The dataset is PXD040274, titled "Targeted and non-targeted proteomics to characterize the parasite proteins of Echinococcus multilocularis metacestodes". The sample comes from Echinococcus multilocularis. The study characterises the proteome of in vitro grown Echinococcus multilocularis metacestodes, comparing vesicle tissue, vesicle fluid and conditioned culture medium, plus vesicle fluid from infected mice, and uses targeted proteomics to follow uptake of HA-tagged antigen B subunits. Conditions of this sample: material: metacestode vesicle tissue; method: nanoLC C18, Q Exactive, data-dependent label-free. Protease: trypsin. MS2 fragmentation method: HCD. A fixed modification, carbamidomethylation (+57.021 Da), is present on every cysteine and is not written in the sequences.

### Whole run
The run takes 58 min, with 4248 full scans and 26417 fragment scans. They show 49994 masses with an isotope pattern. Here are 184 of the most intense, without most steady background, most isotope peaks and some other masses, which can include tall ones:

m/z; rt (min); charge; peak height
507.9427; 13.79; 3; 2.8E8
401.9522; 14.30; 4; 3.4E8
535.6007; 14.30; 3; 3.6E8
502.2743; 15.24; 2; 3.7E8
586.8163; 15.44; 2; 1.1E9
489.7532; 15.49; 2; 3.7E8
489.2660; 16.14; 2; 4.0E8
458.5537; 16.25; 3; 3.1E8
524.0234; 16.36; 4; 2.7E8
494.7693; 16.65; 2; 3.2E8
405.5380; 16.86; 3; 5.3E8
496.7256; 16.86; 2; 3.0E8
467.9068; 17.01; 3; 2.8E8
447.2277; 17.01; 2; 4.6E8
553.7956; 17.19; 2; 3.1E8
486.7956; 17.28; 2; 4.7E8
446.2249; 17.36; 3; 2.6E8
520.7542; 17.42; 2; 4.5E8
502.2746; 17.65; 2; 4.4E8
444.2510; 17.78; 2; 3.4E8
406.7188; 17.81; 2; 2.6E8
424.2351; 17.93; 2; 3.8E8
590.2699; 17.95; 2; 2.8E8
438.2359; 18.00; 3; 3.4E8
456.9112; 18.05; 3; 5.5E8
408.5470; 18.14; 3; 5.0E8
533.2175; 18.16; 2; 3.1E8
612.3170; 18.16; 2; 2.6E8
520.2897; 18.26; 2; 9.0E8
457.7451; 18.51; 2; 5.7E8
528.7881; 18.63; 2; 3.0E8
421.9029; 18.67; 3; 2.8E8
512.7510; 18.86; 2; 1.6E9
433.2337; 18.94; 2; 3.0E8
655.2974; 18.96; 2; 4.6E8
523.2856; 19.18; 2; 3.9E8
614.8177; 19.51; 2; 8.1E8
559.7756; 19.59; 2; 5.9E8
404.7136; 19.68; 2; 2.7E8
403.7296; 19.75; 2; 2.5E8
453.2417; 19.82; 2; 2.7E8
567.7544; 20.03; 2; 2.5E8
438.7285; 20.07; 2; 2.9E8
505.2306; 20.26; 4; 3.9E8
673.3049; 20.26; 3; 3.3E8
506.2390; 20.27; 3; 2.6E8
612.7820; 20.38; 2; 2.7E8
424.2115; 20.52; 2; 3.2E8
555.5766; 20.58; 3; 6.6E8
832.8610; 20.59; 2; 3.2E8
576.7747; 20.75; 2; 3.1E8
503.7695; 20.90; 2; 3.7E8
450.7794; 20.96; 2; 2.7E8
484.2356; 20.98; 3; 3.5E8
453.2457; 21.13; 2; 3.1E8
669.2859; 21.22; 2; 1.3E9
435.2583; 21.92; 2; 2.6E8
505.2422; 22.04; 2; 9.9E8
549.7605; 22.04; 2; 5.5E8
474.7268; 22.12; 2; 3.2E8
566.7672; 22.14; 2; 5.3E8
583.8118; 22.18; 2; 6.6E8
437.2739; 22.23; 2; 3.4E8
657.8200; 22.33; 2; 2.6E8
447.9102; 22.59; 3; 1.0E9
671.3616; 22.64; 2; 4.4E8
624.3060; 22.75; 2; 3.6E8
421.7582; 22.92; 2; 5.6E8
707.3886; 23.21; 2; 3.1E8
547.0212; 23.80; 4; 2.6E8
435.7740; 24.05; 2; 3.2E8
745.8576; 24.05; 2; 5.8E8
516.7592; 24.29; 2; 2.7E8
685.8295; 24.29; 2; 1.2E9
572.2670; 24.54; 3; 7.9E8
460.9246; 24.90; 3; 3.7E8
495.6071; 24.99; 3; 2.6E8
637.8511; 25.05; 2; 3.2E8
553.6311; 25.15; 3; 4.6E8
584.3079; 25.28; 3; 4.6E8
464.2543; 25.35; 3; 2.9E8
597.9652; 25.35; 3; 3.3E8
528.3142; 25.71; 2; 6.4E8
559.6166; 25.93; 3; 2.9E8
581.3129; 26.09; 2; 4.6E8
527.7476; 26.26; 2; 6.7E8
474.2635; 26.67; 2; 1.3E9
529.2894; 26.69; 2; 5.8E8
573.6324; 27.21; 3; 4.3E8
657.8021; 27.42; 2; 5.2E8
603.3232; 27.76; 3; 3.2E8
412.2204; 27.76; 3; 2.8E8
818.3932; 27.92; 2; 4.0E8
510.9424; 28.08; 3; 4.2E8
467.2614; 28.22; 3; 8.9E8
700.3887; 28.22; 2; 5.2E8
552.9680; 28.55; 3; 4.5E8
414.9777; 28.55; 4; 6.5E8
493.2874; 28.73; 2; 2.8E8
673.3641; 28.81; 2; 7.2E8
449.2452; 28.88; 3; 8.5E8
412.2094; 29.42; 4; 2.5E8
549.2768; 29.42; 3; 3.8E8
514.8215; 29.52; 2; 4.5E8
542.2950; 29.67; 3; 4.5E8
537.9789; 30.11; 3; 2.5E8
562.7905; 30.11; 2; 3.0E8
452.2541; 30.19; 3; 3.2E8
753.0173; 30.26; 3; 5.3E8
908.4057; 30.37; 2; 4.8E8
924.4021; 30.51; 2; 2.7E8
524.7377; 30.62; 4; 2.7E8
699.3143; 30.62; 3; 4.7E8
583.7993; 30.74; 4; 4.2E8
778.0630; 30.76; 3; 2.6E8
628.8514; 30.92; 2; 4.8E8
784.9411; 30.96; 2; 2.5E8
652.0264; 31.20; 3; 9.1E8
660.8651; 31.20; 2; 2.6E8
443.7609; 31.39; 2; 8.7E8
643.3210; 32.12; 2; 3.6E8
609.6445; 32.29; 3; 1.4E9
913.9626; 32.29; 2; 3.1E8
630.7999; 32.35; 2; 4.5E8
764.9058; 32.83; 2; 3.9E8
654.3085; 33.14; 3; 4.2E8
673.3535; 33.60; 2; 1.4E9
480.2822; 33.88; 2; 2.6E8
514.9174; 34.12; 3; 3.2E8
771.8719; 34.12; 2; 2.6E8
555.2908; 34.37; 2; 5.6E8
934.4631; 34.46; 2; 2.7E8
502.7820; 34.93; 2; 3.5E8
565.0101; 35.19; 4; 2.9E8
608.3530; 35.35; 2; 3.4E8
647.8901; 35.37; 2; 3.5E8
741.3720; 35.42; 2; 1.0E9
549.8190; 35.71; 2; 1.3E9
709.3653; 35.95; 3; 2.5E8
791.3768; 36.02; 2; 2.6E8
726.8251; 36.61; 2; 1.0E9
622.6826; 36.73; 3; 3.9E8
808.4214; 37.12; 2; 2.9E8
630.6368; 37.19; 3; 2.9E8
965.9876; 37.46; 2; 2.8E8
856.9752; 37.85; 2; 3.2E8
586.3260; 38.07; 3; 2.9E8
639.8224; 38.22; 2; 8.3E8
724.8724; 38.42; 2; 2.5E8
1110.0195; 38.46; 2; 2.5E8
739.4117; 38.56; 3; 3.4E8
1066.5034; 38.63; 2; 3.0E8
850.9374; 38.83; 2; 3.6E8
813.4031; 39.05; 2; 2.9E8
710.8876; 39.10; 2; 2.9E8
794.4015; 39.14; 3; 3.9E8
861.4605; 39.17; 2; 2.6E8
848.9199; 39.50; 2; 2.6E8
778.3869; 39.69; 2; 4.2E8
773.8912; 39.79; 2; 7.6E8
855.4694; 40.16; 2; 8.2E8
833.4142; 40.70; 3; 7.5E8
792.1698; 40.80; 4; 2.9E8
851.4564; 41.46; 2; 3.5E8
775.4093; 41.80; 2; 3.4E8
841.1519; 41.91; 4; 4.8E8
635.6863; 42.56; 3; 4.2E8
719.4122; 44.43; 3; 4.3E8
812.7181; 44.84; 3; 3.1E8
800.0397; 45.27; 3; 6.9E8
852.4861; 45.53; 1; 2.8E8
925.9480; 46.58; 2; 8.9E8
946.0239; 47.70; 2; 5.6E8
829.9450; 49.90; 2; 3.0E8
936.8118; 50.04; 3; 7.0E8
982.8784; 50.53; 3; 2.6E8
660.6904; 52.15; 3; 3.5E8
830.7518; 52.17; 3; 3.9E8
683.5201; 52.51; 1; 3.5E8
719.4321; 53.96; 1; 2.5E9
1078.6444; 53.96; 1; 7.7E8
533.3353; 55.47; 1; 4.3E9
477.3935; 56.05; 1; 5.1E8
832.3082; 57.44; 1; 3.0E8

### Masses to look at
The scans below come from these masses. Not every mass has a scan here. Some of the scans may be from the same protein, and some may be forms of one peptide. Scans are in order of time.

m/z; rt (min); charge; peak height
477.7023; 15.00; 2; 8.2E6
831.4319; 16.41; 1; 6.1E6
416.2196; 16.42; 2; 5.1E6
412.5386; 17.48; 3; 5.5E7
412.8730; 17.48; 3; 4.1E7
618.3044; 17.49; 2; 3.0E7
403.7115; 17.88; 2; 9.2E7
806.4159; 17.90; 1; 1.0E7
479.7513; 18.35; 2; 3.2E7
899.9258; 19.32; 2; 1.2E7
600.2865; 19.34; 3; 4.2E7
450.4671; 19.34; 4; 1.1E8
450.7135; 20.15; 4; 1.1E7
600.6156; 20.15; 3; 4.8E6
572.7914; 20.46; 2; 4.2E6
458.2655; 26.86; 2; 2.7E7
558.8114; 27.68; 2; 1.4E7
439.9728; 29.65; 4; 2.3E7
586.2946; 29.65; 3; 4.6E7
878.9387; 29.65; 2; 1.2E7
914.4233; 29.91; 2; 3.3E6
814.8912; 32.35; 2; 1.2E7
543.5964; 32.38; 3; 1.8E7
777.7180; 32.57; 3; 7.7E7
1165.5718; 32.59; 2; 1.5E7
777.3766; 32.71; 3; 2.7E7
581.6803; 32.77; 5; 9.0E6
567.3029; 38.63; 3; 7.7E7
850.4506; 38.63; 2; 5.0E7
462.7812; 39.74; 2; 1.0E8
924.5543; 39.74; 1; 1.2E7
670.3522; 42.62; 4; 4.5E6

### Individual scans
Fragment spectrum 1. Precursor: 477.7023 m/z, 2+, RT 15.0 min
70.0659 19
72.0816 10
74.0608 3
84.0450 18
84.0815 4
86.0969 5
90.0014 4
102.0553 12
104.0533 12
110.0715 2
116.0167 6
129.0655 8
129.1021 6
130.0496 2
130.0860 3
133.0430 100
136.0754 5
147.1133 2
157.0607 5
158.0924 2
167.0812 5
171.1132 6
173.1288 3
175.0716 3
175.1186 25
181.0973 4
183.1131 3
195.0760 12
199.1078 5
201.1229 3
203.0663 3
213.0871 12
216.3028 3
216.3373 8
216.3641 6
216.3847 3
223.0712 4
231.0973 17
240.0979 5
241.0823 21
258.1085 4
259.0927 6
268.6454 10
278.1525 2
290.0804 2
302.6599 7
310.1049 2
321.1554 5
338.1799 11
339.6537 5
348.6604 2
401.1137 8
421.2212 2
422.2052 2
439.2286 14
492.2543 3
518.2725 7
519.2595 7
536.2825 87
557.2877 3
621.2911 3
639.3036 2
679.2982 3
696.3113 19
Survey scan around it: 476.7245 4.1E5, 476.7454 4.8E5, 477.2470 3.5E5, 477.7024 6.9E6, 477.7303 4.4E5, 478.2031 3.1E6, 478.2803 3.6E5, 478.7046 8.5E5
Assignment: EECPTYR
Confidence: confident, 99%
Peaks accounted for: Imm-C(cam) 133.0430, y4 536.2825, y1 175.1186, b2-18 241.0823, Imm-P 70.0659, y5 696.3113, Imm-E-18 84.0450, a2 231.0973, y3 439.2286, a1 102.0553, y2 338.1799, y4^2 268.6454, b3-18 401.1137, y4-17 519.2595, y4-18 518.2725, b2 259.0927, internal-PT-28 171.1132, Imm-Y 136.0754, y5-18^2 339.6537, y2-17 321.1554, internal-PT 199.1078, internal-PT-18 181.0973, Imm-T 74.0608, y3-18 421.2212, y5^2 348.6604, internal-EC 290.0804, y1-17 158.0924, y3-17 422.2052

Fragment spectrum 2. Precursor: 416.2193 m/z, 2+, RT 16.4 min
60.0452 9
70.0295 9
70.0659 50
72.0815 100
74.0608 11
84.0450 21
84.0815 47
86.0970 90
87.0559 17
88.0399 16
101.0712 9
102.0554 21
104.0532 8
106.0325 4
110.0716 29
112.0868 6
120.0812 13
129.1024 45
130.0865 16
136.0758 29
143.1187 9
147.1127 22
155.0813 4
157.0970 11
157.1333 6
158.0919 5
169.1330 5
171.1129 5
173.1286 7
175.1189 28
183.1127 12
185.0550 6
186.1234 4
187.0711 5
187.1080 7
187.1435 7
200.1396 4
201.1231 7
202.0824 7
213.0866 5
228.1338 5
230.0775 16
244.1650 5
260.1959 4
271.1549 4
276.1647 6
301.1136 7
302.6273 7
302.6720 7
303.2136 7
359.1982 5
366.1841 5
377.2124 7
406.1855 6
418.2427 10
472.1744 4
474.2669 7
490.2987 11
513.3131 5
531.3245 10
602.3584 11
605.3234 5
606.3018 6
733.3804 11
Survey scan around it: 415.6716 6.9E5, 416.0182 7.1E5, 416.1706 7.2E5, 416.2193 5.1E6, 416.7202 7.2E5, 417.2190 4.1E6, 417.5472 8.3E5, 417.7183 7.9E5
Assignment: NDAIDRK
Confidence: confident, 99%
Peaks accounted for: Imm-L/I 86.0970, Imm-K-17 84.0815, y1-18 129.1024, y1 147.1127, a1 87.0559, y1-17 130.0865, Imm-D 88.0399, b2 230.0775, y5 602.3584, y4 531.3245, y3 418.2427, y2 303.2136, a2 202.0824, b3 301.1136, Imm-R-17 112.0868, y6^2 359.1982, y4-18 513.3131

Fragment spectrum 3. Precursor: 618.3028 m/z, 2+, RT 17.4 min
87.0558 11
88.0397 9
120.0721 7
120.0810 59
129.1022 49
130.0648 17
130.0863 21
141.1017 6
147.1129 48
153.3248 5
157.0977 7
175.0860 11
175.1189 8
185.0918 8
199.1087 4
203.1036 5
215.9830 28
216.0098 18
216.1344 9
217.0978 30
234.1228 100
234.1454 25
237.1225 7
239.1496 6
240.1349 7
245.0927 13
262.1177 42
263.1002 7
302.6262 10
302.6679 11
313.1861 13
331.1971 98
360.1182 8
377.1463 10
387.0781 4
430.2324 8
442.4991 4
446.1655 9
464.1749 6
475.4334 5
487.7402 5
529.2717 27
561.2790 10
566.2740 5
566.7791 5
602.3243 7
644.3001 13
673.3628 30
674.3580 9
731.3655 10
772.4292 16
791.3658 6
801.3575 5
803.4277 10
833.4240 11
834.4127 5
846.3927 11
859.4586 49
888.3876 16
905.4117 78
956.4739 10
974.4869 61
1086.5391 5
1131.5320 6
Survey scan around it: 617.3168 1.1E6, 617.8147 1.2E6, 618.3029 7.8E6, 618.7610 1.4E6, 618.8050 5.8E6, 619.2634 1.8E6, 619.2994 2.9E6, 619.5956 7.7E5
Assignment: NFDSVARDPSK
Confidence: confident, 99%
Peaks accounted for: a2 234.1228, y3 331.1971, b8 905.4117, y9 974.4869, Imm-F 120.0810, y1-18 129.1022, y8 859.4586, y1 147.1129, b2 262.1177, y6 673.3628, y2 234.1454, y1-17 130.0863, y7 772.4292, b8-17 888.3876, b2-17 245.0927, y3-18 313.1861, a1 87.0558, b3 377.1463, y10^2 561.2790, y9-18 956.4739, y2-18 216.1344, b4-18 446.1655, Imm-D 88.0397, b3-17 360.1182, internal-PS 185.0918, y8^2 430.2324, y5 602.3243, internal-FD 263.1002, internal-PS-28 157.0977, b4 464.1749, y9^2 487.7402

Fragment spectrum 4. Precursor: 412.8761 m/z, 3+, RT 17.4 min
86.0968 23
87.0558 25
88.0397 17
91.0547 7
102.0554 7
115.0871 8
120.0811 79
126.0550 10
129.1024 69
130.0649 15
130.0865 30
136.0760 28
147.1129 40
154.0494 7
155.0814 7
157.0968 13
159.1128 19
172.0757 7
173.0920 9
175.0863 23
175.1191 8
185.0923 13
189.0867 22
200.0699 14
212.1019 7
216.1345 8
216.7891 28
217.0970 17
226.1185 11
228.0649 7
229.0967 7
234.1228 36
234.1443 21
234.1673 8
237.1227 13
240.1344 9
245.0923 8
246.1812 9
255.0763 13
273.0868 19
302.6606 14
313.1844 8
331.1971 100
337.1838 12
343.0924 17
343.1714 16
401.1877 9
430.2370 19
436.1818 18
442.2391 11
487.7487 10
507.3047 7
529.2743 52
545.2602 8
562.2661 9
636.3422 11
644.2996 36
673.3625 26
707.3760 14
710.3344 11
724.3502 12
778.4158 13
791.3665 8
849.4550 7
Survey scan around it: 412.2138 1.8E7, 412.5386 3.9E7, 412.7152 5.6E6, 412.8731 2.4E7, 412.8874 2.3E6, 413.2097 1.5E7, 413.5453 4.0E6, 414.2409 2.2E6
Assignment: NFDSVARDPSK as its M+1 isotope
Confidence: probable, 90%
Peaks accounted for: y3 331.1971, Imm-F 120.0811, y1-18 129.1024, y1 147.1129, a2 234.1228, y1-17 130.0865, y6 673.3625, a1 87.0558, y2 234.1443, y8^2 430.2370, Imm-D 88.0397, internal-ARD 343.1714, y3-18^2 157.0968, y6^2 337.1838, internal-VARD 442.2391, y9^2 487.7487, y3-18 313.1844, b2-17 245.0923, y2-18 216.1345

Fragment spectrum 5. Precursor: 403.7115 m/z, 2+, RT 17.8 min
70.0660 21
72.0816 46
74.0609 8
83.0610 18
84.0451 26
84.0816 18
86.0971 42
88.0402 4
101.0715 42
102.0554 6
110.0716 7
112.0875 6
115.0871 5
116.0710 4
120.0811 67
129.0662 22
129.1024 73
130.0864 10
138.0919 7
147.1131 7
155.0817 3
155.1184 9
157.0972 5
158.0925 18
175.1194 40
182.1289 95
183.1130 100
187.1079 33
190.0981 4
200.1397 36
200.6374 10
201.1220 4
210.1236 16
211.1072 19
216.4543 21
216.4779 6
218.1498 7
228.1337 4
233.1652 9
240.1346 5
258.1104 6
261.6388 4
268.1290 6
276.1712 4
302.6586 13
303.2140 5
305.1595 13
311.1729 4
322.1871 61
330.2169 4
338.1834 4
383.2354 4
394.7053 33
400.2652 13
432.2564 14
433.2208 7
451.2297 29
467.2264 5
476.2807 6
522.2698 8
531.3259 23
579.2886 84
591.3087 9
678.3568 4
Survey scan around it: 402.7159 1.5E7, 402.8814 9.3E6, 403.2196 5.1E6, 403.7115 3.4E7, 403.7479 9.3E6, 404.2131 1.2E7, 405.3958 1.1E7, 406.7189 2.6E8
Assignment: QVGAEFR
Confidence: confident, 99%
Peaks accounted for: y5 579.2886, internal-VG-28 129.1024, Imm-F 120.0811, y2 322.1871, Imm-V 72.0816, a1 101.0715, y1 175.1194, a2 200.1397, precursor-18^2 394.7053, y3 451.2297, Imm-E-18 84.0451, internal-GA 129.0662, b2-17 211.1072, y1-17 158.0925, b2-18 210.1236, y2-17 305.1595, y4 522.2698, y3-18 433.2208, b3-17 268.1290, Imm-E 102.0554, internal-GAE 258.1104, Imm-R-17 112.0875, b5-18 467.2264, internal-VG 157.0972, b2 228.1337, y6 678.3568, b4-18 338.1834, y4^2 261.6388

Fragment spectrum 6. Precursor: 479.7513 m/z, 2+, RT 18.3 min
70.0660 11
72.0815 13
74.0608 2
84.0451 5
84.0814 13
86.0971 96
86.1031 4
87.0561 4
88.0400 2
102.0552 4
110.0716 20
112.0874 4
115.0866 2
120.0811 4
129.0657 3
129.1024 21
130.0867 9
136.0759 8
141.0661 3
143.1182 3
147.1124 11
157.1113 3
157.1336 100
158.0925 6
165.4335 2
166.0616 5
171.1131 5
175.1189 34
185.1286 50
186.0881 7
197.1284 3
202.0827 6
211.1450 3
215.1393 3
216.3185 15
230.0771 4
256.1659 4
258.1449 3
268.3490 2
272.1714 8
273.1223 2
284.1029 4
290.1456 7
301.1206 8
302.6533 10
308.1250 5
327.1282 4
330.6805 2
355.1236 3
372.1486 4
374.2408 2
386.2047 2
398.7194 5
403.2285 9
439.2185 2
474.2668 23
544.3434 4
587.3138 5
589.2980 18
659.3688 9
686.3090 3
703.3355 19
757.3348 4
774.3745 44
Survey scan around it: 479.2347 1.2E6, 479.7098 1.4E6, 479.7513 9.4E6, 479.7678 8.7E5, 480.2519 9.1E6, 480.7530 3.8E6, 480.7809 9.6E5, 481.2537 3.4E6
Assignment: ALANDAIDR
Confidence: confident, 99%
Peaks accounted for: a2 157.1336, Imm-L/I 86.0971, b2 185.1286, y7 774.3745, y1 175.1189, y4 474.2668, y6 703.3355, y5 589.2980, y3 403.2285, internal-AN 186.0881, y2 290.1456, y1-17 158.0925, internal-ND-28 202.0827, Imm-R-17 112.0874, internal-ANDA 372.1486, b3 256.1659, internal-ND 230.0771, Imm-N 87.0561, y6-17 686.3090, y3-17 386.2047, y2-17 273.1223, Imm-D 88.0400

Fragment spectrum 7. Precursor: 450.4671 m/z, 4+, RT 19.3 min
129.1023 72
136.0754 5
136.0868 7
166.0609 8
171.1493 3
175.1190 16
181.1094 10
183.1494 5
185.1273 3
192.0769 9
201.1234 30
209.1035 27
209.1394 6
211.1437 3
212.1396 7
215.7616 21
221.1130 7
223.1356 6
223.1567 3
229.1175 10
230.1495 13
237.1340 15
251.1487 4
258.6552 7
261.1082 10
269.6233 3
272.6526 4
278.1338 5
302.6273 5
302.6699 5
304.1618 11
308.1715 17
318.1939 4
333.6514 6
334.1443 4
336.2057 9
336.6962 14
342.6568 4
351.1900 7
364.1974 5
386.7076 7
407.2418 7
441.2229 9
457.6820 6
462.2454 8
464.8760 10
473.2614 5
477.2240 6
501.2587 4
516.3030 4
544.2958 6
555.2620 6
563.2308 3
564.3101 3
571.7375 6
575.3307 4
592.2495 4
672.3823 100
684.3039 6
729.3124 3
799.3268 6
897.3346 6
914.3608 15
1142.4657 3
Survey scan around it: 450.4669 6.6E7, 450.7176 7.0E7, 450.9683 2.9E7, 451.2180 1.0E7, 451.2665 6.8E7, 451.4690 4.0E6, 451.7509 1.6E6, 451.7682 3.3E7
Assignment: AHVVHIDIDDENHER
Confidence: confident, 99%
Peaks accounted for: b2 209.1035, b3 308.1715, y1 175.1190, y7 914.3608, y2 304.1618, y11^3 464.8760, a2 181.1094, y3 441.2229, b7^2 386.7076, y3^2 221.1130, b4 407.2418, y9^2 571.7375, y4 555.2620, y7-17 897.3346, y7^2 457.6820, y5 684.3039, y6 799.3268, b5 544.2958, y5-18^2 333.6514, y4^2 278.1338, internal-HVVH 473.2614, a5 516.3030, y5^2 342.6568, b5^2 272.6526, y5-17^2 334.1443, y9-17^2 563.2308, y9 1142.4657, y4-17^2 269.6233

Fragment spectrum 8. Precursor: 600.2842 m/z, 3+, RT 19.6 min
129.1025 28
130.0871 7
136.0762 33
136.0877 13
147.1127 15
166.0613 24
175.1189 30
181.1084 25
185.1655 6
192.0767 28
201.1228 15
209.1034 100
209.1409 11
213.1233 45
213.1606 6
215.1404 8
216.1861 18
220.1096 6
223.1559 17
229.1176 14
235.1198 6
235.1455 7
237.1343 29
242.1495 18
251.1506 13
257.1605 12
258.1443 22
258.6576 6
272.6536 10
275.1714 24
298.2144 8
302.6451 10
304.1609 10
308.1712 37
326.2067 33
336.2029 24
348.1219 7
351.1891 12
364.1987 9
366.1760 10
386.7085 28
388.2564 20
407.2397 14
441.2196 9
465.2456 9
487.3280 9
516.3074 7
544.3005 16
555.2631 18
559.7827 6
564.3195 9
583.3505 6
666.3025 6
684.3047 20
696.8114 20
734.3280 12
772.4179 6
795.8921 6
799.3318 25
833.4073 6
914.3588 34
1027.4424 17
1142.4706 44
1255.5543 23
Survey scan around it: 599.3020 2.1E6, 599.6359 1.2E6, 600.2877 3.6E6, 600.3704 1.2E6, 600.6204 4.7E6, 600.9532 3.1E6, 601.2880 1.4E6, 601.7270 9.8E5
The same neutral mass as scan 7, at another charge and at about the same time. Shared peaks include that scan's y1, y2, y3, y4, y5, y6, y7 and y9.
Assignment: AHVVHIDIDDENHER
Confidence: probable, 90%
Peaks accounted for: b2 209.1034, y9 1142.4706, b3 308.1712, y7 914.3588, y1 175.1189, internal-HV 237.1343, b7^2 386.7085, a2 181.1084, y6 799.3318, internal-HVV 336.2029, y10 1255.5543, y11^2 696.8114, y5 684.3047, y4 555.2631, y8 1027.4424, internal-HI-28 223.1559, b5 544.3005, internal-ID-28 201.1228, b4 407.2397, internal-ID 229.1176, internal-HI 251.1506, internal-HV-28 209.1409, b5^2 272.6536, y2 304.1609, internal-HID 366.1760, internal-VHID 465.2456, y3 441.2196, a5 516.3074

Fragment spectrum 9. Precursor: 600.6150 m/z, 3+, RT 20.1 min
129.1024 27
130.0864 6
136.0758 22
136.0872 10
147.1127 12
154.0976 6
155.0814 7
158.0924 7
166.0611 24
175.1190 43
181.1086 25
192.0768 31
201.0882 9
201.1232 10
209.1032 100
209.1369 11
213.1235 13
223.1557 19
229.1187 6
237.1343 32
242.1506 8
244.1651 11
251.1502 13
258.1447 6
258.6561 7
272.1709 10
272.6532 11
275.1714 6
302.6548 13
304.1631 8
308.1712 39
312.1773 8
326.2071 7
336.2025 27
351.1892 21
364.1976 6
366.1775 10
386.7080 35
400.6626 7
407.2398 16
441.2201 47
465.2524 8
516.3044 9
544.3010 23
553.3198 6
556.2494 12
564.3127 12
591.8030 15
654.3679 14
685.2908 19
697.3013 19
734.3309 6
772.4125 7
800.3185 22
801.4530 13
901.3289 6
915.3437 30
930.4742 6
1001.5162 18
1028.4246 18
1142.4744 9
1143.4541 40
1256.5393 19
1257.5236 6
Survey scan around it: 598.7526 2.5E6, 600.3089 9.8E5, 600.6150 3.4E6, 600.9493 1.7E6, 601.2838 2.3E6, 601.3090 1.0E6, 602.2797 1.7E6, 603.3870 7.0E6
Against scan 7, the neutral mass is about 0.98 Da heavier. The peaks in common include that scan's b3, b4, b5, b5^2, b7^2, y1, y2 and y3. Shifted by that mass: scan 7's y4 to 556.2494, y5 to 685.2908, y6 to 800.3185, y7 to 915.3437, y9 to 1143.4541.
Assignment: AHVVHIDIDDEN(+0.98)HER
Confidence: confident, 99%
Peaks accounted for: b2 209.1032, y3 441.2201, y1 175.1190, y9 1143.4541, b3 308.1712, b7^2 386.7080, internal-HV 237.1343, y7 915.3437, internal-HVV 336.2025, a2 181.1086, b5 544.3010, y6 800.3185, y5 685.2908, internal-HI-28 223.1557, y10 1256.5393, y11^2 697.3013, y8 1028.4246, b4 407.2398, internal-HI 251.1502, y4 556.2494, b5^2 272.6532, internal-ID-28 201.1232, internal-HID 366.1775, a5 516.3044, y2 304.1631, b7 772.4125, y6^2 400.6626, y1-17 158.0924, internal-ID 229.1187

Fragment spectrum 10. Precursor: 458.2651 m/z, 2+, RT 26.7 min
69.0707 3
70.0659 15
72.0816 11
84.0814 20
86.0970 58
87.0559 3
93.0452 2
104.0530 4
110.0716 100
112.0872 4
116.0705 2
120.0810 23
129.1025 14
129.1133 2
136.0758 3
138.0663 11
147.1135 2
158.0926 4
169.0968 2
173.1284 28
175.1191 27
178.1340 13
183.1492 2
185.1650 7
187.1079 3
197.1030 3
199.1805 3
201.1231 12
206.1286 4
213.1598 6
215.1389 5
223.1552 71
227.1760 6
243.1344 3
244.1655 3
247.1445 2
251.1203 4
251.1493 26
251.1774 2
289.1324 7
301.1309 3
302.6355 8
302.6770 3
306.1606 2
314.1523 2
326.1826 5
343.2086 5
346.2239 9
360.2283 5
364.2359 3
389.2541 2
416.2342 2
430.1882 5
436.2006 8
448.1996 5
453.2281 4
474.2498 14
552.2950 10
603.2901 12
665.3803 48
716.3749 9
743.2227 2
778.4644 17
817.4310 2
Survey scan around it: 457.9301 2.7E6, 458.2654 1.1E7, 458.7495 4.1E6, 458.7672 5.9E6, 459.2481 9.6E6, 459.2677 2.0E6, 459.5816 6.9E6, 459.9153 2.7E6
Assignment: HIIVFMR
Confidence: confident, 99%
Peaks accounted for: Imm-H 110.0716, a2 223.1552, Imm-L/I 86.0970, y5 665.3803, y1 175.1191, b2 251.1493, Imm-F 120.0810, y6 778.4644, Imm-V 72.0816, y4 552.2950, b3-18 346.2239, y3-17 436.2006, y2-17 289.1324, internal-IV-28 185.1650, internal-IV 213.1598, internal-II 227.1760, internal-IVF 360.2283, y3 453.2281, Imm-R-17 112.0872, y1-17 158.0926, Imm-M 104.0530, internal-II-28 199.1805, b3 364.2359, internal-VF 247.1445, y2 306.1606, Imm-R 129.1133
Probably co-isolated: SLIEMPAR [z=2] - b2 201.1231, y3 343.2086, y4 474.2498, y5 603.2901, y6 716.3749

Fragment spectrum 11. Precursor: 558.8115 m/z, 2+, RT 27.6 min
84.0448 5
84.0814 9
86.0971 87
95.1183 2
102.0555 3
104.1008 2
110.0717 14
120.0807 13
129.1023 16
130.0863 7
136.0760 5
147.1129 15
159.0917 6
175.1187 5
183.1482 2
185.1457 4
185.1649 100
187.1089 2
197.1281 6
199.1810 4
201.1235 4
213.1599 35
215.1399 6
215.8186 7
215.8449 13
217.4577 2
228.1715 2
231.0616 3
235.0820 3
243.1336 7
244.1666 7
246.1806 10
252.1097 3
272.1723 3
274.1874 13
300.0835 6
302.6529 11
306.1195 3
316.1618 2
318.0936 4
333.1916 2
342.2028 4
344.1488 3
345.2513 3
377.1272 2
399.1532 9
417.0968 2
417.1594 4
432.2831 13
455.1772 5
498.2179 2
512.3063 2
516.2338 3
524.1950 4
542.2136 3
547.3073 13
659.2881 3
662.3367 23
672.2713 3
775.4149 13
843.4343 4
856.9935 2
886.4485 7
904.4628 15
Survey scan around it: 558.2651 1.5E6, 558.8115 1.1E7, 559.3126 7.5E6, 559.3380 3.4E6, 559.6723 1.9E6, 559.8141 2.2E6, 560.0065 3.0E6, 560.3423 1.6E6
Assignment: VIELDDSVVK
Confidence: confident, 99%
Peaks accounted for: a2 185.1649, Imm-L/I 86.0971, b2 213.1599, y6 662.3367, y1-18 129.1023, y8 904.4628, y1 147.1129, y7 775.4149, y4 432.2831, y5 547.3073, y2 246.1806, Imm-K-17 84.0814, internal-IE 243.1336, y8-18 886.4485, y1-17 130.0863, internal-IE-28 215.1399, internal-DDS-18 300.0835, Imm-E-18 84.0448, internal-DDSV 417.1594, b3 342.2028, internal-DDS 318.0936, Imm-E 102.0555, internal-DD 231.0616, y3 345.2513, internal-SV 187.1089, y2-18 228.1715

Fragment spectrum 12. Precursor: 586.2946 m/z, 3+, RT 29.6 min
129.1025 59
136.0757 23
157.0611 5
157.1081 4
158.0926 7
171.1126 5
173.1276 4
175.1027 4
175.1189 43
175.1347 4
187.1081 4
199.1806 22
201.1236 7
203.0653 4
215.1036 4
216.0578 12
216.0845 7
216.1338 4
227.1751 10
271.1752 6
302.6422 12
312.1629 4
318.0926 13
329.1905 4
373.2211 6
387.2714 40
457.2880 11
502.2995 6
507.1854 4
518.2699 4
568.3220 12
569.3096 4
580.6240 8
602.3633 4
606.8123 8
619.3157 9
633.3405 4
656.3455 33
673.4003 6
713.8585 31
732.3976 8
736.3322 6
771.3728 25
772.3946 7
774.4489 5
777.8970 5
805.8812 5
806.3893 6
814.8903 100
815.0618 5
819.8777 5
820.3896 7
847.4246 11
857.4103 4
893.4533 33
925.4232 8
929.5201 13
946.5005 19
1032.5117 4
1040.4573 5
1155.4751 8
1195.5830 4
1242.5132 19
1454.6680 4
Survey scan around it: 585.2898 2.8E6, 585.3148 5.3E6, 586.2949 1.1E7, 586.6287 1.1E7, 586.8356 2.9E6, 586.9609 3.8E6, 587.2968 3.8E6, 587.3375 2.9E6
Assignment: KSDDVYRPYMDVLR
Confidence: confident, 99%
Peaks accounted for: y13^2 814.8903, y1 175.1189, y3 387.2714, y10^2 656.3455, y7 893.4533, y11^2 713.8585, y12^2 771.3728, Imm-Y 136.0757, internal-SDD 318.0926, precursor-17^3 580.6240, y9^2 606.8123, y1-17 158.0926, y2-17 271.1752, y4 502.2995, y13-18^2+i 806.3893, y13-18^2 805.8812, internal-SD 203.0653, y9-17 1195.5830, y1-18 157.1081, internal-DV 215.1036, internal-DV-28 187.1081, b2 216.1338, y5 633.3405

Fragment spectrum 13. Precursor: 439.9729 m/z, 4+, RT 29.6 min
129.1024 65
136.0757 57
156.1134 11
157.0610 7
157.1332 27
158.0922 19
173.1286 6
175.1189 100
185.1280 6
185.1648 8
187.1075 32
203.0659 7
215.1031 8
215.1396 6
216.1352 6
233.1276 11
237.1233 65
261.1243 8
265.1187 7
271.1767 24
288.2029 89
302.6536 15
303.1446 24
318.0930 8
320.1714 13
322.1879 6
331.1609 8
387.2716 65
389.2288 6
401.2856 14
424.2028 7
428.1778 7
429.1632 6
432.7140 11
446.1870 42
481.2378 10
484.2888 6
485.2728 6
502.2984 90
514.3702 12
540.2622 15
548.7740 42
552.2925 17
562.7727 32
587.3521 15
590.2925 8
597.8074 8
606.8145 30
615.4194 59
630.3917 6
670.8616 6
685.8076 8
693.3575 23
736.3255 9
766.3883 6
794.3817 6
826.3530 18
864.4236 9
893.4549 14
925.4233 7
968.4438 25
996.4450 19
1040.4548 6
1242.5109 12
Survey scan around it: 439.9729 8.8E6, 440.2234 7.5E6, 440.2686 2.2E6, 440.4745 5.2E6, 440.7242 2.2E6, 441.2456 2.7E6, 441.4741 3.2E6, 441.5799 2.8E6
Same neutral mass as scan 12, at another charge and at about the same time. Recurring here: that scan's b2, y1, y3, y4, y7 and y9^2.
Assignment: KSDDVYRPYMDVLR
Confidence: confident, 99%
Peaks accounted for: y1 175.1189, y4 502.2984, y2 288.2029, y3 387.2716, Imm-Y 136.0757, b4 446.1870, internal-DV-28 187.1075, b9^2 562.7727, y9^2 606.8145, y2-17 271.1767, y1-17 158.0922, y7 893.4549, internal-YR 320.1714, b7^2 432.7140, internal-PY-28 233.1276, b8^2 481.2378, b7 864.4236, y9-18^2 597.8074, b11^2 685.8076, internal-SDD 318.0930, internal-DV 215.1031, internal-PY 261.1243, b3 331.1609, internal-SD 203.0659, b4-18 428.1778, b7-17^2 424.2028, y4-17 485.2728, b4-17 429.1632, b2 216.1352, y4-18 484.2888

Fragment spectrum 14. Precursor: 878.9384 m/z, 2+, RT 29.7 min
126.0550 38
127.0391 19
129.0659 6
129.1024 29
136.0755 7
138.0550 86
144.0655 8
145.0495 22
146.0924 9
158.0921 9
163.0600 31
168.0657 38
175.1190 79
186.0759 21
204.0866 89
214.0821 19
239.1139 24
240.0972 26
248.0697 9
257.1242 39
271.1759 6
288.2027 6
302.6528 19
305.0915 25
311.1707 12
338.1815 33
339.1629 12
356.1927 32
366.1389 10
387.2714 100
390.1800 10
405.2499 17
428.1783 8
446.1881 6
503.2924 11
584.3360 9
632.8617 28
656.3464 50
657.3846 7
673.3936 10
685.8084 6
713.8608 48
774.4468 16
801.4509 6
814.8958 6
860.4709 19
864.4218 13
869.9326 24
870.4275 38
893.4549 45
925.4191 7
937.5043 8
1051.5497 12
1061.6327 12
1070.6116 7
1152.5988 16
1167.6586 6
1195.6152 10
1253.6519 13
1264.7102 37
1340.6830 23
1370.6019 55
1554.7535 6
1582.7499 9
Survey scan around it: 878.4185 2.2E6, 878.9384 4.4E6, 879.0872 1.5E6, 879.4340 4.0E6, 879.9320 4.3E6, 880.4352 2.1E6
Same neutral mass as scan 13, at another charge and at about the same time. Shared peaks include scan 13's b4, b7, b11^2, y1, y2, y3 and y7.
Assignment: KSDDVYRPYMDVLR
Confidence: confident, 99%
Peaks accounted for: y3 387.2714, y1 175.1190, b11 1370.6019, y10^2 656.3464, y11^2 713.8608, y7 893.4549, precursor-17^2 870.4275, precursor-18^2 869.9326, b7 864.4218, b13 1582.7499, y1-17 158.0921, b4-18 428.1783, Imm-Y 136.0755, y2-17 271.1759, y2 288.2027, b4 446.1881, b11^2 685.8084, y13^2 814.8958, a13 1554.7535
Probably co-isolated: SCGLSTTNYTAVNLTR [z=2] - b2 248.0697, b3 305.0915, y4 503.2924, y7 774.4468, y8 937.5043, y9 1051.5497, y10 1152.5988, y11 1253.6519, y12 1340.6830

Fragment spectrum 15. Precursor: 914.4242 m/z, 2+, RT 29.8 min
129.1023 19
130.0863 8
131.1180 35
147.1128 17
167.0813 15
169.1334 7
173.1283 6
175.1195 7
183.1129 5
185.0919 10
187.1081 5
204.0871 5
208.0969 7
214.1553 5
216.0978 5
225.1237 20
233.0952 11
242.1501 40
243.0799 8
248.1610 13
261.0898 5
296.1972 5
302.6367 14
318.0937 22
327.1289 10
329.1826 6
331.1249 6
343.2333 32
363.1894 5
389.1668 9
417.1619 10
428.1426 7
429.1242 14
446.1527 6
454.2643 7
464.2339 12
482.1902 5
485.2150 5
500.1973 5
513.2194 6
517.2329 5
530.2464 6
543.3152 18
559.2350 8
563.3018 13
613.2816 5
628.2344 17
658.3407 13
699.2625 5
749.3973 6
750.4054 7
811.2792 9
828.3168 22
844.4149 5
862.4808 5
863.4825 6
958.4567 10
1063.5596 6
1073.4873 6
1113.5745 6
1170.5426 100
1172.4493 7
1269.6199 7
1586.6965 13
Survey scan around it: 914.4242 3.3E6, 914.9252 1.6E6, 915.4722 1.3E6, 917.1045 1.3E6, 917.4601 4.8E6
Assignment: LQSDDVPDNWDAEPVK
Confidence: confident, 99%
Peaks accounted for: y10 1170.5426, b2 242.1501, y3 343.2333, internal-SDD 318.0937, b2-17 225.1237, y1-18 129.1023, y5 543.3152, y1 147.1128, internal-PDNWD 628.2344, y6 658.3407, y14 1586.6965, internal-SDDV 417.1619, y8 958.4567, internal-PDN 327.1289, y1-17 130.0863, b5 559.2350, y4-18 454.2643, y11 1269.6199, y9 1073.4873, internal-QSD 331.1249, internal-QSDD 446.1527, b3 329.1826, internal-QS 216.0978, a2 214.1553, y7 844.4149

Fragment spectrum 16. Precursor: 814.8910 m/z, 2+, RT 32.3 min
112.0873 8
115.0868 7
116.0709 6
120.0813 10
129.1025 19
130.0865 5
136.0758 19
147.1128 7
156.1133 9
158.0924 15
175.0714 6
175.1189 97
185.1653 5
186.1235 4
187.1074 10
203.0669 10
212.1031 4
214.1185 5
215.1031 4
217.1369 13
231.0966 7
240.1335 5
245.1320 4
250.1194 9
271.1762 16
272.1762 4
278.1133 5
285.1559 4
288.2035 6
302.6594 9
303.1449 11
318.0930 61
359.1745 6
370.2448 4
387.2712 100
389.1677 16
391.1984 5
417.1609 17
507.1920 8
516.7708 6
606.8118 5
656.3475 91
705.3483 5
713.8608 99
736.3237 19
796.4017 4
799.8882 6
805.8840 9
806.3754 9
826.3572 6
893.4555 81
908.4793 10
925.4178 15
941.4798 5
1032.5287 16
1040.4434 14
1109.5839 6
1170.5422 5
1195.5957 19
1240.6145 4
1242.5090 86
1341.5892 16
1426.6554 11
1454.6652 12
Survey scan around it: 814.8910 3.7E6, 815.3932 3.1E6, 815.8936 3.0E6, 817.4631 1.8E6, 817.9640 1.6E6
Against scan 12, this peptide measures about 128.09 Da lighter. Shared peaks include that scan's y1, y3, y7, y9^2, y10^2 and y11^2.
Assignment: SDDVYRPYMDVLR
Confidence: confident, 99%
Peaks accounted for: y3 387.2712, y11^2 713.8608, y1 175.1189, y10^2 656.3475, b10 1242.5090, y7 893.4555, b3 318.0930, y9-17 1195.5957, Imm-Y 136.0758, b6 736.3237, b4 417.1609, y2-17 271.1762, b11 1341.5892, a4 389.1677, y8-17 1032.5287, y1-17 158.0924, b12 1454.6652, b2 203.0669, internal-DV-28 187.1074, precursor-17^2 806.3754, precursor-18^2 805.8840, Imm-R-17 112.0873, internal-PYMD 507.1920, y8-17^2 516.7708, y2 288.2035, a2 175.0714, y11-17^2 705.3483, y9^2 606.8118, internal-DV 215.1031, y6 796.4017, y3-17 370.2448

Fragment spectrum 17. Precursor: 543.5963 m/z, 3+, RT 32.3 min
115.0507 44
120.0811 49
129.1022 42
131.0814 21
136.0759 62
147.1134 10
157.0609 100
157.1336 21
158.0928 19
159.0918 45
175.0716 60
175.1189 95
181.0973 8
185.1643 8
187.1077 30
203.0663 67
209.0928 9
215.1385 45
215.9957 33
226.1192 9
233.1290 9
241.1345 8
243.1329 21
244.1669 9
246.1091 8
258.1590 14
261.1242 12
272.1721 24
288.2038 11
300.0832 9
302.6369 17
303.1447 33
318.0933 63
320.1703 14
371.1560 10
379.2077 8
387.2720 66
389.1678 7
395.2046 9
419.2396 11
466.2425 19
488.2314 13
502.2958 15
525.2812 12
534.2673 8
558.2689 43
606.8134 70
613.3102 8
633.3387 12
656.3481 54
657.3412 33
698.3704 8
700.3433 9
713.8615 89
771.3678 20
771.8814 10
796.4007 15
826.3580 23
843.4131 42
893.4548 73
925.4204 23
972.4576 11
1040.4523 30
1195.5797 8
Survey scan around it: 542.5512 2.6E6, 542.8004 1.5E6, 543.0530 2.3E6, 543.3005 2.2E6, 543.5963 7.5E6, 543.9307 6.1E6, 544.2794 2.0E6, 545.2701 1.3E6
Same neutral mass as scan 16, at another charge and at about the same time. The peaks in common include scan 16's y1, y2, y3, y6, y7, y9^2, y10^2 and y11^2.
Assignment: SDDVYRPYMDVLR
Confidence: confident, 99%
Peaks accounted for: y1 175.1189, y11^2 713.8615, y7 893.4548, y9^2 606.8134, b2 203.0663, y3 387.2720, b3 318.0933, Imm-Y 136.0759, a2 175.0716, y10^2 656.3481, y12^2 771.3678, y1-17 158.0928, y4 502.2958, y6 796.4007, internal-YR 320.1703, y5 633.3387, y8^2 525.2812, internal-PY 261.1242, internal-VYR 419.2396, y2 288.2038, b3-18 300.0832, internal-PY-28 233.1290, internal-DVYR 534.2673

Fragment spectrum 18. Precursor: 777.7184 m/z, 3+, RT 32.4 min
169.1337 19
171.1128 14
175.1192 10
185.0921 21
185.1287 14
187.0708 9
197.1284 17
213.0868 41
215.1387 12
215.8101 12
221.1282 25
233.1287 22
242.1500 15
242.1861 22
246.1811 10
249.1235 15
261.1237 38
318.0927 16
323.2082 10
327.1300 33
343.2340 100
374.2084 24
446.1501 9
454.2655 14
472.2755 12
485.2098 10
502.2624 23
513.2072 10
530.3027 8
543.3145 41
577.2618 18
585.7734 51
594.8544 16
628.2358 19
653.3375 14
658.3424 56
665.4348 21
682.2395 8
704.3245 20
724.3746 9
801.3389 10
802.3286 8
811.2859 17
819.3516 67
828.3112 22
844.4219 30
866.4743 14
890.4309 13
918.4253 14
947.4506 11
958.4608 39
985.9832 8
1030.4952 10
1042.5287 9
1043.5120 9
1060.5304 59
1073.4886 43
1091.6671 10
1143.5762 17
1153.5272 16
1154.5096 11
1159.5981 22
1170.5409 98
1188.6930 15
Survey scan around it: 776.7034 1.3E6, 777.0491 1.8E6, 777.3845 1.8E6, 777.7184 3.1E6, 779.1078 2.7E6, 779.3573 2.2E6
Assignment: IKPYLQSDDVPDNWDAEPVK as its M+2 isotope
Confidence: confident, 99%
Peaks accounted for: y3 343.2340, y10 1170.5409, b9 1060.5304, y6 658.3424, y10^2 585.7734, y9 1073.4886, internal-PD 213.0868, y5 543.3145, y8 958.4608, internal-PY 261.1237, internal-PDN 327.1300, y7 844.4219, internal-PYL 374.2084, internal-PYLQ 502.2624, b10 1159.5981, internal-PY-28 233.1287, b2 242.1861, internal-PD-28 185.0921, internal-PYLQSD 704.3245, internal-PDNWD 628.2358, internal-VP-28 169.1337, y10-17^2 577.2618, internal-VP 197.1284, internal-SDD 318.0927, internal-LQ 242.1500, y4-18 454.2655, y4 472.2755, internal-PDNW 513.2072, y2 246.1811, internal-DA 187.0708, b9-18 1042.5287, b9-17 1043.5120, internal-QSDD 446.1501

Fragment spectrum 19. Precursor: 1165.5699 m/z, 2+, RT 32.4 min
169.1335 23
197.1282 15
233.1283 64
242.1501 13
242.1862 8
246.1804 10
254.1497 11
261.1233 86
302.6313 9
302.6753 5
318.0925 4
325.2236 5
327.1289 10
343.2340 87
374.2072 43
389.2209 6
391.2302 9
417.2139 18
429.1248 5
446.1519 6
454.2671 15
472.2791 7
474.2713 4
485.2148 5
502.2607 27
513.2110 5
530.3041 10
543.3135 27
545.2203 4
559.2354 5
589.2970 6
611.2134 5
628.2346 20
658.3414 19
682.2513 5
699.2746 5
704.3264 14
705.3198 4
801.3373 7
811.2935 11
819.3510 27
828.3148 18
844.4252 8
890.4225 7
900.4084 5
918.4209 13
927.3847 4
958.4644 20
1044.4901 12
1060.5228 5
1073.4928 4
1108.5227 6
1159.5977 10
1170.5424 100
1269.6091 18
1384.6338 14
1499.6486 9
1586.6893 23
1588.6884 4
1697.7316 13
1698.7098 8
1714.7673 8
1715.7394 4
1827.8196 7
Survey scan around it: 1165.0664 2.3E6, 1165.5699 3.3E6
Assignment: IKPYLQSDDVPDNWDAEPVK as its M+1 isotope
Confidence: confident, 99%
Peaks accounted for: y10 1170.5424, y3 343.2340, internal-PY 261.1233, internal-PY-28 233.1283, internal-PYL 374.2072, y5 543.3135, y14 1586.6893, internal-VP-28 169.1335, internal-PDNWD 628.2346, y8 958.4644, y6 658.3414, y11 1269.6091, internal-VP 197.1282, y4-18 454.2671, internal-PYLQSD 704.3264, y12 1384.6338, y15-17 1697.7316, internal-LQ 242.1501, y18^2 1044.4901, b10 1159.5977, internal-PDN 327.1289, y2 246.1804, y13 1499.6486, y7 844.4252, y15 1714.7673, b2 242.1862, y4 472.2791, y16 1827.8196, y19^2 1108.5227, internal-PYLQS 589.2970, internal-KPY 389.2209, internal-QSDD 446.1519, b9 1060.5228, y3-18 325.2236, internal-PDNW 513.2110, internal-PDNWDA 699.2746, y9 1073.4928, internal-SDD 318.0925

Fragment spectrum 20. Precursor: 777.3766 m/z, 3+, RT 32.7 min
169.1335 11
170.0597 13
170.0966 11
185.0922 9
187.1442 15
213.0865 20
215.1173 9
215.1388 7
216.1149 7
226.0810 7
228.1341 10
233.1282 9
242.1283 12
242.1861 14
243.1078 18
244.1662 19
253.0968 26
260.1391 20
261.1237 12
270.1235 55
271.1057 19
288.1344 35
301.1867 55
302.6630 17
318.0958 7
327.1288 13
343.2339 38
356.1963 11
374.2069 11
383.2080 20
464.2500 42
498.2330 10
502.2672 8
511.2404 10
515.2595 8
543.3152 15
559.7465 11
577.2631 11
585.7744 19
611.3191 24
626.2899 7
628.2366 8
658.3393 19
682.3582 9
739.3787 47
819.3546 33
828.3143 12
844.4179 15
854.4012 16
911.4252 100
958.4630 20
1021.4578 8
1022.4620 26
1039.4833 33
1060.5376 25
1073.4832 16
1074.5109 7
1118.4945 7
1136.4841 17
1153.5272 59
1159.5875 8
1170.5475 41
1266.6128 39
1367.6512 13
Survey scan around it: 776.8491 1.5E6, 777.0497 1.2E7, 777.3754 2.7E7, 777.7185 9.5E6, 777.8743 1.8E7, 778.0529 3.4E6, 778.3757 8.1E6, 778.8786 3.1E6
Assignment: IKPYLQSDDVPDNWDAEPVK as its M+1 isotope
Confidence: likely, 80%
Next best: IKPYLQ(+0.98)SDDVPDNWDAEPVK [unlikely, 5%]
Peaks accounted for (first sequence): y10-17 1153.5272, b8-18^2 464.2500, y10 1170.5475, y3 343.2339, b9 1060.5376, y8 958.4630, y6 658.3393, y10^2 585.7744, y9 1073.4832, y7 844.4179, y5 543.3152, b2 242.1861, internal-PDN 327.1288, internal-PYL 374.2069, y10-17^2 577.2631, internal-PYLQ 502.2672, b10 1159.5875, internal-PDNWD 628.2366, internal-SDD 318.0958

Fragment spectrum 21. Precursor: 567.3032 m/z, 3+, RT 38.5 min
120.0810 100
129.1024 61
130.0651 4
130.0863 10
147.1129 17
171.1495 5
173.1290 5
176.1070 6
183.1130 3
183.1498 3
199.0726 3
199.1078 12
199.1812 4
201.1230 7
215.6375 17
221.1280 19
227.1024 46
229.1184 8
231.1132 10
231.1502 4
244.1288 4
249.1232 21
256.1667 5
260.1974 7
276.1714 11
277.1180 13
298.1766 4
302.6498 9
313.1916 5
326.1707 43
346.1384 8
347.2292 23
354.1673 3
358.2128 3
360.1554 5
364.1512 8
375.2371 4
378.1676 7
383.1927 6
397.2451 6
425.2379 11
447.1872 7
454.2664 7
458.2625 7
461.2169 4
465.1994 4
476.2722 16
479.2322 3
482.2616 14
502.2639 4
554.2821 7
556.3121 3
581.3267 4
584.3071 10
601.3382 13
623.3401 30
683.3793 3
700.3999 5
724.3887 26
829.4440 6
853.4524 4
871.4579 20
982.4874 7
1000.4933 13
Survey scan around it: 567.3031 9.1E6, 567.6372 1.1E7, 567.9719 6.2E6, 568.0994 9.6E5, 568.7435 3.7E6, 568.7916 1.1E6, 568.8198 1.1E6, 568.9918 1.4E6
Assignment: FKPEVVEFTFESIK
Confidence: confident, 99%
Peaks accounted for: Imm-F 120.0810, y1-18 129.1024, internal-PE 227.1024, internal-PEV 326.1707, y5 623.3401, y6 724.3887, y3 347.2292, internal-FT 249.1232, y7 871.4579, internal-FT-28 221.1280, y1 147.1129, y4 476.2722, y8 1000.4933, internal-EF 277.1180, b5 601.3382, internal-PE-28 199.1078, internal-PEVV 425.2379, b2 276.1714, internal-FT-18 231.1132, y1-17 130.0863, b5-17 584.3071, internal-FES-18 346.1384, internal-FES 364.1512, internal-EV 229.1184, internal-SI 201.1230, internal-EFT 378.1676, y4-18 458.2625, y2 260.1974, internal-KPEV 454.2664, internal-PEVVE 554.2821, y8-18 982.4874, b7 829.4440, internal-SI-28 173.1290, b6 700.3999, internal-EFT-18 360.1554, b4 502.2639, internal-TFES 465.1994, y7-18 853.4524, internal-SI-18 183.1130, b6-17 683.3793

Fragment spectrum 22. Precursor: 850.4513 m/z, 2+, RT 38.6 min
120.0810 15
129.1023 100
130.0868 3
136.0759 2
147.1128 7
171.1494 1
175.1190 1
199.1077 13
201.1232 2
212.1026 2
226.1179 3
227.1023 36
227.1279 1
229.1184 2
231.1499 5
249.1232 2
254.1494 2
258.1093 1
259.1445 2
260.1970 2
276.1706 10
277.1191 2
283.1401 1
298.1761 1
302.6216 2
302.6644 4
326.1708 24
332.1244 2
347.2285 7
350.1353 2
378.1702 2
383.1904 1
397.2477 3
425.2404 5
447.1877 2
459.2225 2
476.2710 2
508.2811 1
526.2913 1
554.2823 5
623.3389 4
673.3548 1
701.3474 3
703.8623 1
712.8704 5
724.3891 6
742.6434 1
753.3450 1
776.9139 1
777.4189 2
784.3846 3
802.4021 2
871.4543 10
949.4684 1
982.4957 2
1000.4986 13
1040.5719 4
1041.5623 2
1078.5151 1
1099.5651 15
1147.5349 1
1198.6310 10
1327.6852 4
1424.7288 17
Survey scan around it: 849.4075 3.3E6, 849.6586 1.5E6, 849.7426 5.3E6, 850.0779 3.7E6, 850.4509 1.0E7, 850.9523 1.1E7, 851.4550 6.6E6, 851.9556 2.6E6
Same neutral mass as scan 21, at another charge and at about the same time. Recurring here: scan 21's y1, y2, y3, y4, y5, y6, y7 and y8.
Assignment: FKPEVVEFTFESIK
Confidence: confident, 99%
Peaks accounted for: y1-18 129.1023, internal-PEV 326.1708, y12 1424.7288, Imm-F 120.0810, y9 1099.5651, y8 1000.4986, b2 276.1706, y10 1198.6310, y7 871.4543, y3 347.2285, y1 147.1128, y6 724.3891, internal-PEVV 425.2404, internal-PEVVE 554.2823, y12^2 712.8704, y5 623.3389, y11 1327.6852, y1-17 130.0868, internal-PEVVEF 701.3474, y2 260.1970, y13^2+i 777.4189, b2-17 259.1445, y8-18 982.4957, y4 476.2710, y12-18^2 703.8623, y13^2 776.9139

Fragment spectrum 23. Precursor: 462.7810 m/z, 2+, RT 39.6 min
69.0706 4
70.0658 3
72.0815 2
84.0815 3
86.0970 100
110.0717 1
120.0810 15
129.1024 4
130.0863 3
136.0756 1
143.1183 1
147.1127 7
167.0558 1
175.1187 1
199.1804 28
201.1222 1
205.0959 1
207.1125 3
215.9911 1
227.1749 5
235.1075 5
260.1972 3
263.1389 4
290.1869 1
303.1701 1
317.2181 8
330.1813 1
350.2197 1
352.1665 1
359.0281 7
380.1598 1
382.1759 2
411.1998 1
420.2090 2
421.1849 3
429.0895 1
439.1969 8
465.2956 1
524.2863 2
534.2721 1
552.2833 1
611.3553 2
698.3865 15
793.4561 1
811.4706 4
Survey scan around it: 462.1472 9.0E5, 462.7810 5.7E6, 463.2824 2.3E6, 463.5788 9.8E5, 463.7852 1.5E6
Assignment: ILSFFGIK
Confidence: confident, 99%
Peaks accounted for: Imm-L/I 86.0970, a2 199.1804, Imm-F 120.0810, y6 698.3865, y3 317.2181, internal-SFFG 439.1969, y1 147.1127, b2 227.1749, internal-SF 235.1075, y7 811.4706, y1-18 129.1024, internal-SF-28 207.1125, Imm-K-17 84.0815, y1-17 130.0863, y2 260.1972, y5 611.3553, internal-SFF 382.1759, internal-FFG 352.1665, internal-FG 205.0959, internal-LS 201.1222, y7-18 793.4561

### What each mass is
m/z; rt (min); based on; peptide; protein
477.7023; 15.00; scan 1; EECPTYR; Protein disulfide-isomerase (A0A087VY02)
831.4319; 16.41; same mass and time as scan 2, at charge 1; NDAIDRK; Protein disulfide-isomerase (A0A087VY02)
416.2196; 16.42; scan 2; NDAIDRK; Protein disulfide-isomerase (A0A087VY02)
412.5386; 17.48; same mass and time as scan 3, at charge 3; NFDSVARDPSK; Protein disulfide-isomerase (A0A087VY02)
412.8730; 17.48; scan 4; NFDSVARDPSK as its M+1 isotope; Protein disulfide-isomerase (A0A087VY02)
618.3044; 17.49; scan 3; NFDSVARDPSK; Protein disulfide-isomerase (A0A087VY02)
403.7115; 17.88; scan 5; QVGAEFR; Protein disulfide-isomerase (A0A087VY02)
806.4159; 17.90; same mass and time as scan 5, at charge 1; QVGAEFR; Protein disulfide-isomerase (A0A087VY02)
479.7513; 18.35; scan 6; ALANDAIDR; Protein disulfide-isomerase (A0A087VY02)
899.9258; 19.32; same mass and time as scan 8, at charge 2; AHVVHIDIDDENHER; Protein disulfide-isomerase (A0A087VY02)
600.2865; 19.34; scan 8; AHVVHIDIDDENHER; Protein disulfide-isomerase (A0A087VY02)
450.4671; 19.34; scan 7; AHVVHIDIDDENHER; Protein disulfide-isomerase (A0A087VY02)
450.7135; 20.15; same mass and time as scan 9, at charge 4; AHVVHIDIDDEN(+0.98)HER; Protein disulfide-isomerase (A0A087VY02)
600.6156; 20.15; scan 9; AHVVHIDIDDEN(+0.98)HER; Protein disulfide-isomerase (A0A087VY02)
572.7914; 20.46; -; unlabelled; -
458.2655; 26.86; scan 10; HIIVFMR; Protein disulfide-isomerase (A0A087VY02)
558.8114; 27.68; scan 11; VIELDDSVVK; Protein disulfide-isomerase (A0A087VY02)
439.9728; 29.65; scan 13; KSDDVYRPYMDVLR; Protein disulfide-isomerase (A0A087VY02)
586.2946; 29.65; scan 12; KSDDVYRPYMDVLR; Protein disulfide-isomerase (A0A087VY02)
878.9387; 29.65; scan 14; KSDDVYRPYMDVLR; Protein disulfide-isomerase (A0A087VY02)
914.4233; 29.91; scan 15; LQSDDVPDNWDAEPVK; Protein disulfide-isomerase (A0A087VY02)
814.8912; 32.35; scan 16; SDDVYRPYMDVLR; Protein disulfide-isomerase (A0A087VY02)
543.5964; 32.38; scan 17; SDDVYRPYMDVLR; Protein disulfide-isomerase (A0A087VY02)
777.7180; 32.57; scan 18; IKPYLQSDDVPDNWDAEPVK as its M+2 isotope; Protein disulfide-isomerase (A0A087VY02)
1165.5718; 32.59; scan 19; IKPYLQSDDVPDNWDAEPVK as its M+1 isotope; Protein disulfide-isomerase (A0A087VY02)
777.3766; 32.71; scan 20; IKPYLQSDDVPDNWDAEPVK as its M+1 isotope (uncertain); Protein disulfide-isomerase (A0A087VY02)
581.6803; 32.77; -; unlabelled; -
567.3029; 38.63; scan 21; FKPEVVEFTFESIK; Protein disulfide-isomerase (A0A087VY02)
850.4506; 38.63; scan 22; FKPEVVEFTFESIK; Protein disulfide-isomerase (A0A087VY02)
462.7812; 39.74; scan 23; ILSFFGIK; Protein disulfide-isomerase (A0A087VY02)
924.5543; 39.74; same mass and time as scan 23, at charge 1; ILSFFGIK; Protein disulfide-isomerase (A0A087VY02)
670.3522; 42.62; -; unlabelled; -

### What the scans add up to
- Scans 1, 2, 3, 4, 5, 6, 7, 8, 9, 10, 11, 12, 13, 14, 15, 16, 17, 18, 19, 20, 21, 22 and 23: 14 peptides of Protein disulfide-isomerase (EmuJ_000094600, A0A087VY02). These scans cover residues 252-279, 282-304, 306-366 and 372-382 of its 530 residues.